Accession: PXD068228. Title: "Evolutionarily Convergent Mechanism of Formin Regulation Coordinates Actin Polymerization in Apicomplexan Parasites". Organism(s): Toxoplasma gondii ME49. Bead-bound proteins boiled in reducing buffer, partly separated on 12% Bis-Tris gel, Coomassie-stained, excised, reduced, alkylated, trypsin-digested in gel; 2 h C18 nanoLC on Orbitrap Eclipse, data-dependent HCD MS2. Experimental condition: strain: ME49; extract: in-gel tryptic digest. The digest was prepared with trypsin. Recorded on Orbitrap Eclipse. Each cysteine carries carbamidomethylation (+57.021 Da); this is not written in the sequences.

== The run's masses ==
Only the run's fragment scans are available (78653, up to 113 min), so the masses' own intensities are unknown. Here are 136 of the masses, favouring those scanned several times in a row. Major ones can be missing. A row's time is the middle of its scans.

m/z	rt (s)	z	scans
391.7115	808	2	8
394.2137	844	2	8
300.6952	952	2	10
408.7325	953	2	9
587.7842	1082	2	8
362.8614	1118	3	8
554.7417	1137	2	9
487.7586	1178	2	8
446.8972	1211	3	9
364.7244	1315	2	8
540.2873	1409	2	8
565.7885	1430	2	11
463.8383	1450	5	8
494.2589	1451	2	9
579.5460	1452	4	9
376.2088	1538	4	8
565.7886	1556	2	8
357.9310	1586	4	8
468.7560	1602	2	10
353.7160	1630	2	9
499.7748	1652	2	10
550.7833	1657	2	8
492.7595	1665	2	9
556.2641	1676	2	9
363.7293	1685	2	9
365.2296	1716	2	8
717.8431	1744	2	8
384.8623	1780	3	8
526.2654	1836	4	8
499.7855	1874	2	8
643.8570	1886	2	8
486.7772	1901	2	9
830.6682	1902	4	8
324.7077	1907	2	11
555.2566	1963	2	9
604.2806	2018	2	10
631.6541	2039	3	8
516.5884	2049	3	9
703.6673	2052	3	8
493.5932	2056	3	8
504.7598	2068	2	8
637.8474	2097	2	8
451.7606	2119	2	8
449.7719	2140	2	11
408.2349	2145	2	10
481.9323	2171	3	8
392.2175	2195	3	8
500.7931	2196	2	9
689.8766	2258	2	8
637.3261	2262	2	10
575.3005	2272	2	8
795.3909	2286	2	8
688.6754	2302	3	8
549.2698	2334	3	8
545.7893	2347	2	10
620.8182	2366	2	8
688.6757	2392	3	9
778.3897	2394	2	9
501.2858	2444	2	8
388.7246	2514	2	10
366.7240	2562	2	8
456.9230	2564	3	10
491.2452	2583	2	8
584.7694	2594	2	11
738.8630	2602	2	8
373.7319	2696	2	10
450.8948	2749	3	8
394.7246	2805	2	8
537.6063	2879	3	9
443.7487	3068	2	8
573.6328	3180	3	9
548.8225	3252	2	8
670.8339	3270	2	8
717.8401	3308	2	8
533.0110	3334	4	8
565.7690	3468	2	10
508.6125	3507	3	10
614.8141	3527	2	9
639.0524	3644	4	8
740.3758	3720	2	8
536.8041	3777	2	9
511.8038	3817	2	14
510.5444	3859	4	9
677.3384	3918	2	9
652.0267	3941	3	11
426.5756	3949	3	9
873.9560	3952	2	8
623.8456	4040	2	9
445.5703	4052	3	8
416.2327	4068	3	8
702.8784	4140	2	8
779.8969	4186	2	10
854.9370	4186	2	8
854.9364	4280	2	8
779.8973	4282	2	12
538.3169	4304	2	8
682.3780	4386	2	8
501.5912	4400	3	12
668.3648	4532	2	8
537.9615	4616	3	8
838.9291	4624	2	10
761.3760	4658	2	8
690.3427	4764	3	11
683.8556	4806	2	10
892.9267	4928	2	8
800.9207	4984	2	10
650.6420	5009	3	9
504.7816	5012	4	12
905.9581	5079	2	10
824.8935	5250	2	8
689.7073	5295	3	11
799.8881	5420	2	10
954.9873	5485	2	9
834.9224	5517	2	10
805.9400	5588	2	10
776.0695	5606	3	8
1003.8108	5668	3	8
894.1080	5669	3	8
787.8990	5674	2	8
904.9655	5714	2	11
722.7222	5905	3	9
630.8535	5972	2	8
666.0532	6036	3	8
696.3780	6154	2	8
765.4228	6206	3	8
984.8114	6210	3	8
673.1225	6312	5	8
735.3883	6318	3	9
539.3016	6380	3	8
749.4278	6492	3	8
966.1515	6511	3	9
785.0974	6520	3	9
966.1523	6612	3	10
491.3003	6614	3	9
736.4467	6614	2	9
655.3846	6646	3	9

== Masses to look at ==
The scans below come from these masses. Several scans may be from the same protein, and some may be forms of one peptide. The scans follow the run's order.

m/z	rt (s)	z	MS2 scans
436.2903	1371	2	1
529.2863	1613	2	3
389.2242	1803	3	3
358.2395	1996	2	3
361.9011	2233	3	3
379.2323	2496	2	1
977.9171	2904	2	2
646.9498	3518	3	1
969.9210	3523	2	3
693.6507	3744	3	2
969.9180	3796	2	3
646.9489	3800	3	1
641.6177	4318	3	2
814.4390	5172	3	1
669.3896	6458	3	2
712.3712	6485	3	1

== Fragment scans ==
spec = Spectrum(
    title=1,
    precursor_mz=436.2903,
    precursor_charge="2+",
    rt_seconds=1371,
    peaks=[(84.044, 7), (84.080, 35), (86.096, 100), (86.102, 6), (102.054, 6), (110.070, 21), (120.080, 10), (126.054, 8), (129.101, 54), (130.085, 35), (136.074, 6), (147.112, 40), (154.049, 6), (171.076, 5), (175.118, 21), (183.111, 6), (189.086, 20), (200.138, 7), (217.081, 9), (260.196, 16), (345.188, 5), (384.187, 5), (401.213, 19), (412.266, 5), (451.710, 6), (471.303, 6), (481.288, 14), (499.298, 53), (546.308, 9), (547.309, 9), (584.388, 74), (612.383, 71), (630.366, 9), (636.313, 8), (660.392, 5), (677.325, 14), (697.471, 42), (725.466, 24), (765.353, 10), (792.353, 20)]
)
ID: RLAASILK (fair, 65%)
Protein: Ribosomal protein RPL19 (RPL19, A0A125YMW1), if the peptide is right
Assigned peaks:
84.08: imm(K-NH3)
86.10: imm(L/I)
129.10: y1-H2O
130.09: y1-NH3
147.11: y1
260.20: y2
412.27: b4
471.30: a5
481.29: b5-H2O
499.30: b5
584.39: a6
612.38: b6
697.47: a7
725.47: b7

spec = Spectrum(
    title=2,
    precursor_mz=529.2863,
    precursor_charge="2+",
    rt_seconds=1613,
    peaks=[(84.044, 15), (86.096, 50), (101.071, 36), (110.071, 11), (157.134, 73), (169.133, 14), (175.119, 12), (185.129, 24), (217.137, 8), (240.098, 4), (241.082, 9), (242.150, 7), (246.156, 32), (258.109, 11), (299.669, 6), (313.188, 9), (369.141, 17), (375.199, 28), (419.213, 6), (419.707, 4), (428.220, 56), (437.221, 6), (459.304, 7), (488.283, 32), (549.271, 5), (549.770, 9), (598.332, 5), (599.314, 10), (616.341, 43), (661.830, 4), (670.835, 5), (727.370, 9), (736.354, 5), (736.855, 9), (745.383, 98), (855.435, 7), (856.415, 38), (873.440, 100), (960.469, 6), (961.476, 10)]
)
ID: ALQEQLEAR (firm, 99%)
Protein: Ribosomal protein RPL19 (RPL19, A0A125YMW1)
Assigned peaks:
84.04: imm(E-H2O)
86.10: imm(L/I)
101.07: imm(Q)
157.13: a2
175.12: y1
185.13: b2
240.10: QE-H2O internal
242.15: LQ internal
246.16: y2
258.11: QE internal
299.67: y5-H2O^2
313.19: b3
375.20: y3
428.22: y7-H2O^2
437.22: y7^2
488.28: y4
598.33: y5-H2O
599.31: y5-NH3
616.34: y5
727.37: y6-H2O
745.38: y6
855.44: y7-H2O
856.42: y7-NH3
873.44: y7

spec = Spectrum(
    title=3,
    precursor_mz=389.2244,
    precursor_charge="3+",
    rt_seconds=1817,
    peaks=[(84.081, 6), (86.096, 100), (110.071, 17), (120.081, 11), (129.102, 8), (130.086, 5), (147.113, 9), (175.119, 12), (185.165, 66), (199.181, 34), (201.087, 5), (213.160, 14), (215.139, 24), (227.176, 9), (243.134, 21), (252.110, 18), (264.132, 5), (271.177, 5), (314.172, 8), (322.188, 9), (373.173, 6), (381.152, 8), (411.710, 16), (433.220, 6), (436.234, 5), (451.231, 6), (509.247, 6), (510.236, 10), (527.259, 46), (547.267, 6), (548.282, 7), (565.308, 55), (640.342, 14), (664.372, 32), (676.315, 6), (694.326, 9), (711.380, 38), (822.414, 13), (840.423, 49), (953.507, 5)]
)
ID: VLIEAIHNEK (firm, 99%)
Protein: Ribosomal protein RPL19 (RPL19, A0A125YMW1)
Assigned peaks:
84.08: imm(K-NH3)
86.10: imm(L/I)
110.07: imm(H)
129.10: y1-H2O
130.09: y1-NH3
147.11: y1
185.17: a2
199.18: LI-CO internal
201.09: EA internal
213.16: b2
215.14: IE-CO internal
227.18: LI internal
243.13: IE internal
252.11: HN internal
264.13: y4^2
314.17: IEA internal
322.19: AIH internal
373.17: y3-NH3
381.15: HNE internal
411.71: y7-H2O^2
436.23: AIHN internal
451.23: EAIH internal
509.25: y4-H2O
510.24: y4-NH3
527.26: y4
640.34: y5
711.38: y6
822.41: y7-H2O
840.42: y7
953.51: y8

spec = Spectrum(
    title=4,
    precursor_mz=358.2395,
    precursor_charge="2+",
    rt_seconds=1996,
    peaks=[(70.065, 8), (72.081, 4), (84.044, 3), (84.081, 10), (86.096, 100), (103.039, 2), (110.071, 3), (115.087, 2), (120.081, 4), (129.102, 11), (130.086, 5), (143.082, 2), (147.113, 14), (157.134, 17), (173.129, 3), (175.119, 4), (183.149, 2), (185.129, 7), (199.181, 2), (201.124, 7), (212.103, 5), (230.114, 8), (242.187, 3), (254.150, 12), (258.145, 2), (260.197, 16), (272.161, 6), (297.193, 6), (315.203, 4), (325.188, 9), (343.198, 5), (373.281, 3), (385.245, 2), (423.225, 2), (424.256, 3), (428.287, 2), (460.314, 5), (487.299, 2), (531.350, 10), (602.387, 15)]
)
ID: LAASILK (firm, 99%)
Protein: Ribosomal protein RPL19 (RPL19, A0A125YMW1)
Assigned peaks:
84.08: imm(K-NH3)
86.10: imm(L/I)
115.09: AA-CO internal
129.10: y1-H2O
130.09: y1-NH3
143.08: AA internal
147.11: y1
157.13: a2
173.13: SI-CO internal
185.13: b2
201.12: SI internal
212.10: AAS-H2O internal
230.11: AAS internal
242.19: y2-H2O
254.15: ASI-H2O internal
260.20: y2
272.16: ASI internal
315.20: a4
325.19: b4-H2O
343.20: b4
373.28: y3
385.25: ASIL internal
460.31: y4
531.35: y5
602.39: y6

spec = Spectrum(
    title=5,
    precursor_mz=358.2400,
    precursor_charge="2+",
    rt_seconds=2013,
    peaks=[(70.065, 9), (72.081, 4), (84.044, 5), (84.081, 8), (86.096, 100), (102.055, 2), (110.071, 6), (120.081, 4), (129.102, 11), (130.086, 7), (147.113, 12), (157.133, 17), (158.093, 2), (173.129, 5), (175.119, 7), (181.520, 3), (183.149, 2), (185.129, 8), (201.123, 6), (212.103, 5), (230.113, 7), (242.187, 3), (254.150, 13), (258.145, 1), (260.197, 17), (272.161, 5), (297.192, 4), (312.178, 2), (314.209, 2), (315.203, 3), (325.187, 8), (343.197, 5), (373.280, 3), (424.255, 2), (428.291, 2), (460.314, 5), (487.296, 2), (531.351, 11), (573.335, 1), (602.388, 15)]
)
Same precursor as scan 4 and at about the same time. Shared peaks include that scan's b2, b4, y1, y2, y3, y4, y5 and y6.
ID: LAASILK (firm, 99%)
Protein: Ribosomal protein RPL19 (RPL19, A0A125YMW1)
Assigned peaks:
84.08: imm(K-NH3)
86.10: imm(L/I)
129.10: y1-H2O
130.09: y1-NH3
147.11: y1
157.13: a2
173.13: SI-CO internal
185.13: b2
201.12: SI internal
212.10: AAS-H2O internal
230.11: AAS internal
242.19: y2-H2O
254.15: ASI-H2O internal
260.20: y2
272.16: ASI internal
314.21: SIL internal
315.20: a4
325.19: b4-H2O
343.20: b4
373.28: y3
460.31: y4
531.35: y5
602.39: y6

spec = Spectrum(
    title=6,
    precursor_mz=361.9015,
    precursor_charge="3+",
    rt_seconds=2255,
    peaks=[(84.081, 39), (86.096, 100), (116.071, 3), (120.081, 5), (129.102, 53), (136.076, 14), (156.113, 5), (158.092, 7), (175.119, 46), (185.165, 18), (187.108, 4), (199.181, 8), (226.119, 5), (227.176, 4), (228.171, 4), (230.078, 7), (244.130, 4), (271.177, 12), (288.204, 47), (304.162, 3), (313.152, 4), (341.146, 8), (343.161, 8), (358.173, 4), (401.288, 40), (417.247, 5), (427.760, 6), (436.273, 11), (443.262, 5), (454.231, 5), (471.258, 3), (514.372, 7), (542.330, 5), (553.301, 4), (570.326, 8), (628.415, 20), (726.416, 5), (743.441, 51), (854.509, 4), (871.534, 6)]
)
ID: LVKDNLIIR (firm, 99%)
Protein: Ribosomal protein RPL19 (RPL19, A0A125YMW1)
Assigned peaks:
84.08: imm(K-NH3)
86.10: imm(L/I)
158.09: y1-NH3
175.12: y1
185.17: a2
199.18: LI-CO internal
227.18: LI internal
228.17: VK internal
230.08: DN internal
244.13: KD internal
271.18: y2-NH3
288.20: y2
343.16: DNL internal
358.17: KDN internal
401.29: y3
427.76: y7-NH3^2
436.27: y7^2
471.26: KDNL internal
514.37: y4
542.33: a5
553.30: b5-NH3
570.33: b5
628.42: y5
726.42: y6-NH3
743.44: y6
854.51: y7-NH3
871.53: y7

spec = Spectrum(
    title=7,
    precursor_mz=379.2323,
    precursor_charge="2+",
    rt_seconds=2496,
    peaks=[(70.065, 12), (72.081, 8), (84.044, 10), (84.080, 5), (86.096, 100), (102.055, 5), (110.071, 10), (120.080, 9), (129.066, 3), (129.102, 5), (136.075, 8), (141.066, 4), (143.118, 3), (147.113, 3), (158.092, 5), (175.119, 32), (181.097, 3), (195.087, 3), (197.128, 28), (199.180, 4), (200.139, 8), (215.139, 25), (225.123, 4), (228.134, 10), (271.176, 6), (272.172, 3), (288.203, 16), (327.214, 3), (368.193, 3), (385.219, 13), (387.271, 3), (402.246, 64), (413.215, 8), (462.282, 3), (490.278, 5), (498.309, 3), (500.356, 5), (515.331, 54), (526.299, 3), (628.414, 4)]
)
ID: ELVAVAR (tentative, 50%); else LEGVAIR (speculative, 5%)
The fragments do not clearly separate these candidates.
Protein: Ku domain-containing protein (TGME49_248160, S8ERW2), if the peptide is right
Assigned peaks (first sequence):
72.08: imm(V)
84.04: imm(E-H2O)
86.10: imm(L/I)
102.06: a1
158.09: y1-NH3
175.12: y1
215.14: a2
225.12: b2-H2O
327.21: y3-H2O
498.31: y5-NH3
515.33: y5
628.41: y6

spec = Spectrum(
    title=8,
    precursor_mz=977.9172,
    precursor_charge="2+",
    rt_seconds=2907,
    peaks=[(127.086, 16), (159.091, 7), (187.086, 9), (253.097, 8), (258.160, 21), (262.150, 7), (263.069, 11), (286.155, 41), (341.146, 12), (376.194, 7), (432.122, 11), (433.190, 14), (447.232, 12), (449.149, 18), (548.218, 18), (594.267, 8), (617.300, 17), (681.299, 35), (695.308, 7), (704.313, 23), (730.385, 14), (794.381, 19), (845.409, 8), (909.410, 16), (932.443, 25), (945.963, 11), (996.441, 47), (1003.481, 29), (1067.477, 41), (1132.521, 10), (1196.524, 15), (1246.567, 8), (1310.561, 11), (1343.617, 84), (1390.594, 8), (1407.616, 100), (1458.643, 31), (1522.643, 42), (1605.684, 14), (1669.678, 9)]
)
ID: VWM(ox)DPNEASDISM(ox)ANSR (firm, 99%)
Protein: Ribosomal protein RPL19 (RPL19, A0A125YMW1)
Assigned peaks:
159.09: imm(W)
258.16: a2
262.15: y2
263.07: M(ox)D internal
286.16: b2
341.15: PNE internal
376.19: y3
433.19: b3
447.23: y4
449.15: WM(ox)D internal
548.22: b4
594.27: y5
617.30: y6-CH4SO
681.30: y6
695.31: y13-H2O^2
704.31: y13^2
730.39: y7-CH4SO
794.38: y7
845.41: y8-CH4SO
909.41: y8
932.44: y9-CH4SO
996.44: y9
1003.48: y10-CH4SO
1067.48: y10
1132.52: y11-CH4SO
1196.52: y11
1246.57: y12-CH4SO
1310.56: y12
1343.62: y13-CH4SO
1390.59: y13-NH3
1407.62: y13
1458.64: y14-CH4SO
1522.64: y14
1605.68: y15-CH4SO
1669.68: y15

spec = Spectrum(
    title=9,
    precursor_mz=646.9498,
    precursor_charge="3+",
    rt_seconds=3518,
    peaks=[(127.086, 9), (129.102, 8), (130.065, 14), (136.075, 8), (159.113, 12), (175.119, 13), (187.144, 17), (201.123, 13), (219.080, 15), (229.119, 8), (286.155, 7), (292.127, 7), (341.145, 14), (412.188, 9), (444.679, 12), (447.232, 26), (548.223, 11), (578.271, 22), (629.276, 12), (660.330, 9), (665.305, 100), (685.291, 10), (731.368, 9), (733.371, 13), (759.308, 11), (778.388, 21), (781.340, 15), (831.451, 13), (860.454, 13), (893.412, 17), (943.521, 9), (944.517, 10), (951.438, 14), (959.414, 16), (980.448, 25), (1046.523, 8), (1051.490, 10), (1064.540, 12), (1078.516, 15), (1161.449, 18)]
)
Compared with scan 8, this peptide measures about 15.99 Da lighter. Shared peaks include scan 8's b2, b4 and y4. Moved by the same mass: that scan's y5 to 578.27, y6 to 665.31, y7 to 778.39, y8 to 893.41, y9 to 980.45.
ID: VWM(ox)DPNEASDISMANSR (firm, 99%)
Protein: Ribosomal protein RPL19 (RPL19, A0A125YMW1)
Assigned peaks:
175.12: y1
201.12: IS internal
219.08: SM internal
229.12: DI internal
286.16: b2
341.15: PNE internal
447.23: y4
548.22: b4
578.27: y5
665.31: y6
759.31: b6
778.39: y7
893.41: y8
980.45: y9
1051.49: y10
1161.45: b10

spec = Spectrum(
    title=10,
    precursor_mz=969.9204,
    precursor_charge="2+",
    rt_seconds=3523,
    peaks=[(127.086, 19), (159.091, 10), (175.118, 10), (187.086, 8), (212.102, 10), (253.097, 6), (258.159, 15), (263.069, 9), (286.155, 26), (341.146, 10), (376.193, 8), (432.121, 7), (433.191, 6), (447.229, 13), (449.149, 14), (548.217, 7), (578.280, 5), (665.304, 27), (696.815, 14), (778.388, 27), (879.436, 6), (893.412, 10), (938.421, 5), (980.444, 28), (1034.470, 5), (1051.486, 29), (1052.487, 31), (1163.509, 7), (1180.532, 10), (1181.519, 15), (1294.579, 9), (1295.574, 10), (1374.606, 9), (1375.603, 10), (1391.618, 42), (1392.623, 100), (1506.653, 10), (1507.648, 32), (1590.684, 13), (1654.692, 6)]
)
The same neutral mass as scan 9, at another charge and at about the same time. Recurring here: scan 9's y1, y4, y5, y6, y7, y8, y9 and y10.
ID: VWM(ox)DPNEASDISMANSR (firm, 99%)
Protein: Ribosomal protein RPL19 (RPL19, A0A125YMW1)
Assigned peaks:
159.09: imm(W)
175.12: y1
212.10: PN internal
258.16: a2
263.07: M(ox)D internal
286.16: b2
341.15: PNE internal
376.19: y3
433.19: b3
447.23: y4
449.15: WM(ox)D internal
548.22: b4
578.28: y5
665.30: y6
778.39: y7
893.41: y8
980.44: y9
1034.47: y10-NH3
1051.49: y10
1052.49: y10 isotope
1163.51: y11-NH3
1180.53: y11
1294.58: y12
1295.57: y12 isotope
1374.61: y13-NH3
1375.60: y13-NH3 isotope
1391.62: y13
1506.65: y14

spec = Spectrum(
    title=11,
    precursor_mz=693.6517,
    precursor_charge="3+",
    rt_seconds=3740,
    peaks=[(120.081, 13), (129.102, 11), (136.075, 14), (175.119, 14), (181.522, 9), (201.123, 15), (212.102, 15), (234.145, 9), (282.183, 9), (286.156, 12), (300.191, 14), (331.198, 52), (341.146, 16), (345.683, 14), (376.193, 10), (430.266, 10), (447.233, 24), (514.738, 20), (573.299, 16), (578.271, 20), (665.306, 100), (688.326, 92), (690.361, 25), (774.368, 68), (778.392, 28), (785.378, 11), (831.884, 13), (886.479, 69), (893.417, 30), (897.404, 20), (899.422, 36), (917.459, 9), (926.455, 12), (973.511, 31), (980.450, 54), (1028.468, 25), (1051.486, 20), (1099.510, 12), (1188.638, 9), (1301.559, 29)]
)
Compared with scan 9, the neutral mass is about 140.11 Da heavier. Shared peaks include scan 9's y1, y4, y5, y6, y7, y8, y9 and y10. Shifted by that mass: that scan's b4 to 688.33 (b5 here), b6 to 899.42 (b7 here), b10 to 1301.56 (b11 here).
ID: RVWMDPNEASDISMANSR (firm, 99%)
Protein: Ribosomal protein RPL19 (RPL19, A0A125YMW1)
Assigned peaks:
120.08: b2-NH3^2
175.12: y1
201.12: IS internal
212.10: PN internal
286.16: VW internal
341.15: PNE internal
376.19: y3
447.23: y4
514.74: b8^2
573.30: b4
578.27: y5
665.31: y6
688.33: b5
778.39: y7
785.38: b6
893.42: y8
899.42: b7
980.45: y9
1028.47: b8
1051.49: y10
1099.51: b9
1301.56: b11

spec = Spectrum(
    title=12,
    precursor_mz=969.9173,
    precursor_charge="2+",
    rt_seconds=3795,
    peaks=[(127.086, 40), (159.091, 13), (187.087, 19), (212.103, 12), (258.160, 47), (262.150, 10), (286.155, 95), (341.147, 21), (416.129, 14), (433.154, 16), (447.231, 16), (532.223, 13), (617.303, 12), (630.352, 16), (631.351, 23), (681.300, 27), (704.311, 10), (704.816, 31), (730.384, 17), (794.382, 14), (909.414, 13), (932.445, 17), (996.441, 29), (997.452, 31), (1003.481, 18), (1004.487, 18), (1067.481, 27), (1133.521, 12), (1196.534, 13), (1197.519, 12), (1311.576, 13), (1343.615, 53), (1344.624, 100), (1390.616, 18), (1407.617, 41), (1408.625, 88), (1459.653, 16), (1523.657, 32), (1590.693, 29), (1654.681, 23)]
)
Relative to scan 8, the neutral mass is about 16.00 Da lighter. Shared peaks include scan 8's y4, y6, y7, y8, y9, y10, y13 and y13^2. Shifted by that mass: scan 8's b4 to 532.22.
ID: VWMDPNEASDISM(ox)ANSR (firm, 99%)
Protein: Ribosomal protein RPL19 (RPL19, A0A125YMW1)
Assigned peaks:
159.09: imm(W)
258.16: a2
262.15: y2
286.16: b2
341.15: PNE internal
433.15: WMD internal
447.23: y4
532.22: b4
617.30: y6-CH4SO
681.30: y6
704.31: y13^2
730.38: y7-CH4SO
794.38: y7
909.41: y8
932.45: y9-CH4SO
996.44: y9
997.45: y9 isotope
1003.48: y10-CH4SO
1004.49: y10-CH4SO isotope
1067.48: y10
1343.62: y13-CH4SO
1407.62: y13

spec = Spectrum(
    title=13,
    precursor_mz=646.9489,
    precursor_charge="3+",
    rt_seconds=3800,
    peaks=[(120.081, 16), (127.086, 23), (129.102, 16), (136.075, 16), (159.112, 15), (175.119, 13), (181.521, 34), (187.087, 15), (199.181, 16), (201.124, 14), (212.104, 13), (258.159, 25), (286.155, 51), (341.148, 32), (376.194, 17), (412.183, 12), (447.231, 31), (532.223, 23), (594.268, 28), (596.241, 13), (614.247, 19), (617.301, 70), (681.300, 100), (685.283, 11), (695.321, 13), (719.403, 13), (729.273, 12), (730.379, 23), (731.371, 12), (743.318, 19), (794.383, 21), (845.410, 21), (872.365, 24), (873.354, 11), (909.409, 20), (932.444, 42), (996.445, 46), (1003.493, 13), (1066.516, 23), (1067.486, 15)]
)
Same neutral mass as scan 10, in a different charge state, but 5 min later. A modification may sit on another residue here, which would move the fragments between the two sites. The peaks in common include that scan's b2, y1, y3 and y4.
ID: VWMDPNEASDISM(ox)ANSR (firm, 99%)
Protein: Ribosomal protein RPL19 (RPL19, A0A125YMW1)
Assigned peaks:
175.12: y1
201.12: IS internal
212.10: PN internal
258.16: a2
286.16: b2
341.15: PNE internal
376.19: y3
412.18: PNEA internal
447.23: y4
532.22: b4
594.27: y5
617.30: y6-CH4SO
681.30: y6
743.32: b6
794.38: y7
845.41: y8-CH4SO
872.37: b7
909.41: y8
932.44: y9-CH4SO
996.45: y9
1067.49: y10

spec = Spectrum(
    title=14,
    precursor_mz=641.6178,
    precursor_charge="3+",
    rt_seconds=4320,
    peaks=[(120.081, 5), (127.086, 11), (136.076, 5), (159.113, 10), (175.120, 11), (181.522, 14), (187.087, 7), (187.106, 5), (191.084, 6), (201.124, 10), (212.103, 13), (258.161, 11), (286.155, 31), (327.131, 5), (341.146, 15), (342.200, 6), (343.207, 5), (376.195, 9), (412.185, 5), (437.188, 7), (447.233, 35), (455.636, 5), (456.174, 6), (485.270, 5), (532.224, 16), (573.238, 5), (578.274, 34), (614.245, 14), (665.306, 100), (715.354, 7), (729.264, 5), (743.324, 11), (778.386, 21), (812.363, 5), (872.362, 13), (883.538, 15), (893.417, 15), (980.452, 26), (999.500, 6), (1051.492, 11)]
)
Against scan 12, this peptide measures about 15.99 Da lighter. Shared peaks include scan 12's b2, b4 and y4. Shifted by that mass: that scan's y6 to 665.31, y7 to 778.39, y8 to 893.42, y9 to 980.45, y10 to 1051.49.
ID: VWMDPNEASDISMANSR (firm, 99%)
Protein: Ribosomal protein RPL19 (RPL19, A0A125YMW1)
Assigned peaks:
175.12: y1
201.12: IS internal
212.10: PN internal
258.16: a2
286.16: b2
327.13: DPN internal
341.15: PNE internal
376.20: y3
412.19: PNEA internal
447.23: y4
456.17: DPNE internal
532.22: b4
578.27: y5
614.25: PNEASD internal
665.31: y6
743.32: b6
778.39: y7
872.36: b7
893.42: y8
980.45: y9
1051.49: y10

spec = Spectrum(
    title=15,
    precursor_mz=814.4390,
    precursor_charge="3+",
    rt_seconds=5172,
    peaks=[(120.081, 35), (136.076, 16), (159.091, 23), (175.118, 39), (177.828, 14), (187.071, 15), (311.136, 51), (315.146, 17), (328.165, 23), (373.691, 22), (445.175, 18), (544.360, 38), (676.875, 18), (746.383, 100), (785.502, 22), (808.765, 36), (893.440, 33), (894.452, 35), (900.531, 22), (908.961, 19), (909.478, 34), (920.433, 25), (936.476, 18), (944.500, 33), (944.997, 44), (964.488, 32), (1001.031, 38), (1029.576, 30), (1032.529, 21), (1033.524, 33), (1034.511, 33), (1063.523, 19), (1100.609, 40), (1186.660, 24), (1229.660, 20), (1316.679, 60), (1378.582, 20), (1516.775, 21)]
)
ID: QAQLLAAQTSLSEAEDQLGALKR (firm, 99%)
Protein: Uncharacterized protein (TGME49_263200, S8GMF3)
Assigned peaks:
175.12: y1
311.14: b3-NH3
328.17: b3
544.36: y5
785.50: y7
808.77: precursor-NH3^3
900.53: y8
908.96: y17^2
944.50: y18^2
945.00: y18^2 isotope
1001.03: y19^2
1029.58: y9
1100.61: y10
1229.66: y11
1316.68: y12
1516.78: y14

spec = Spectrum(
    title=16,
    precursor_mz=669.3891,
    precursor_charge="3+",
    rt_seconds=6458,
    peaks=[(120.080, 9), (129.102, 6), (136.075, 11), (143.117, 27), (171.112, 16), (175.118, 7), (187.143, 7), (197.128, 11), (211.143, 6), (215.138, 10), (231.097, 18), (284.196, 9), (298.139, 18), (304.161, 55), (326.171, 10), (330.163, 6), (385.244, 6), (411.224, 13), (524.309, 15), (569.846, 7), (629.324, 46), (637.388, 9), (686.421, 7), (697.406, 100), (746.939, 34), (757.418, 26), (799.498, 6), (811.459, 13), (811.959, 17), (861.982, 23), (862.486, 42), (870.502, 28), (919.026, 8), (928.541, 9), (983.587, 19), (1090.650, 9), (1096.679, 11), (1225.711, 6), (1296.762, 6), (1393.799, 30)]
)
ID: GLLTEVPAELLLKPLDER (firm, 99%)
Protein: Uncharacterized protein (TGME49_263200, S8GMF3)
Assigned peaks:
143.12: a2
171.11: b2
175.12: y1
187.14: LT-CO internal
197.13: VP internal
211.14: PL internal
215.14: LT internal
231.10: TE internal
284.20: b3
298.14: PAE internal
304.16: y2
326.17: EVP internal
330.16: TEV internal
385.24: b4
411.22: PAEL internal
524.31: PAELL internal
629.32: y5
637.39: PAELLL internal
697.41: y12^2
746.94: y13^2
757.42: y6
811.46: y14^2
811.96: y14^2 isotope
861.98: y15^2
862.49: y15^2 isotope
870.50: y7
983.59: y8
1096.68: y9
1225.71: y10
1393.80: y12

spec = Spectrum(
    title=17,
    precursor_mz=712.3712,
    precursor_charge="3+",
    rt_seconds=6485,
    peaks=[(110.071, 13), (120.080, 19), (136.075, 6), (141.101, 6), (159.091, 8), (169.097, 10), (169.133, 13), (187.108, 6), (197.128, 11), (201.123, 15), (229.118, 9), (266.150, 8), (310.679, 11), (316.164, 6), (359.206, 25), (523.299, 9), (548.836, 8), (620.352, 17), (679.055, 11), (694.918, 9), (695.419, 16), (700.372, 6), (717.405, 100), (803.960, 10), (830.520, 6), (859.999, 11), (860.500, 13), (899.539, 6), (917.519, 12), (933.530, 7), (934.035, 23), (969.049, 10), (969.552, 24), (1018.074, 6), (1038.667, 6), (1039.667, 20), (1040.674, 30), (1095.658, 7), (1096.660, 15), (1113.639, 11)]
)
ID: DLSEFLESTPVSLPPPPGPR (good, 90%)
Protein: Uncharacterized protein (TGME49_263200, S8GMF3)
Assigned peaks:
120.08: imm(F)
169.10: VS-H2O internal
169.13: PV-CO internal
187.11: VS internal
197.13: PV internal
201.12: a2
229.12: b2
310.68: y6^2
359.21: y7^2
523.30: y5
620.35: y6
700.37: y7-NH3
717.41: y7
917.52: y9
1113.64: y11

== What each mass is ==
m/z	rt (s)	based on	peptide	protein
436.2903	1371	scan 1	RLAASILK (uncertain)	RPL19, if the peptide is right
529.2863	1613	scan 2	ALQEQLEAR	RPL19
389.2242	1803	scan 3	VLIEAIHNEK	RPL19
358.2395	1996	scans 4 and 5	LAASILK	RPL19
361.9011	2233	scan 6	LVKDNLIIR	RPL19
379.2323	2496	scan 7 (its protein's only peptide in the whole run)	ELVAVAR (only a guess)	Ku domain-containing protein (S8ERW2), if the peptide is right (rests on one peptide)
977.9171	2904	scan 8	VWM(ox)DPNEASDISM(ox)ANSR	RPL19
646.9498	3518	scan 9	VWM(ox)DPNEASDISMANSR	RPL19
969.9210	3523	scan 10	VWM(ox)DPNEASDISMANSR	RPL19
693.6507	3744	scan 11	RVWMDPNEASDISMANSR	RPL19
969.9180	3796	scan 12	VWMDPNEASDISM(ox)ANSR	RPL19
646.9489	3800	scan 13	VWMDPNEASDISM(ox)ANSR	RPL19
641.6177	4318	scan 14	VWMDPNEASDISMANSR	RPL19
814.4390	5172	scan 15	QAQLLAAQTSLSEAEDQLGALKR	Uncharacterized protein (S8GMF3)
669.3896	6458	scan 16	GLLTEVPAELLLKPLDER	Uncharacterized protein (S8GMF3)
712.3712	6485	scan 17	DLSEFLESTPVSLPPPPGPR	Uncharacterized protein (S8GMF3)

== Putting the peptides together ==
- Scans 2, 3, 4, 5, 6, 8, 9, 10, 11, 12, 13 and 14: 6 peptides of Ribosomal protein RPL19 (RPL19, A0A125YMW1). These scans cover residues 9-15, 20-37, 43-51, 136-145 and 153-161 of its 187 residues. Scan 1 may belong here too.
- Scans 15, 16 and 17: 3 peptides of Uncharacterized protein (TGME49_263200, S8GMF3). These scans cover residues 144-166, 245-262 and 671-690 of its 1082 residues.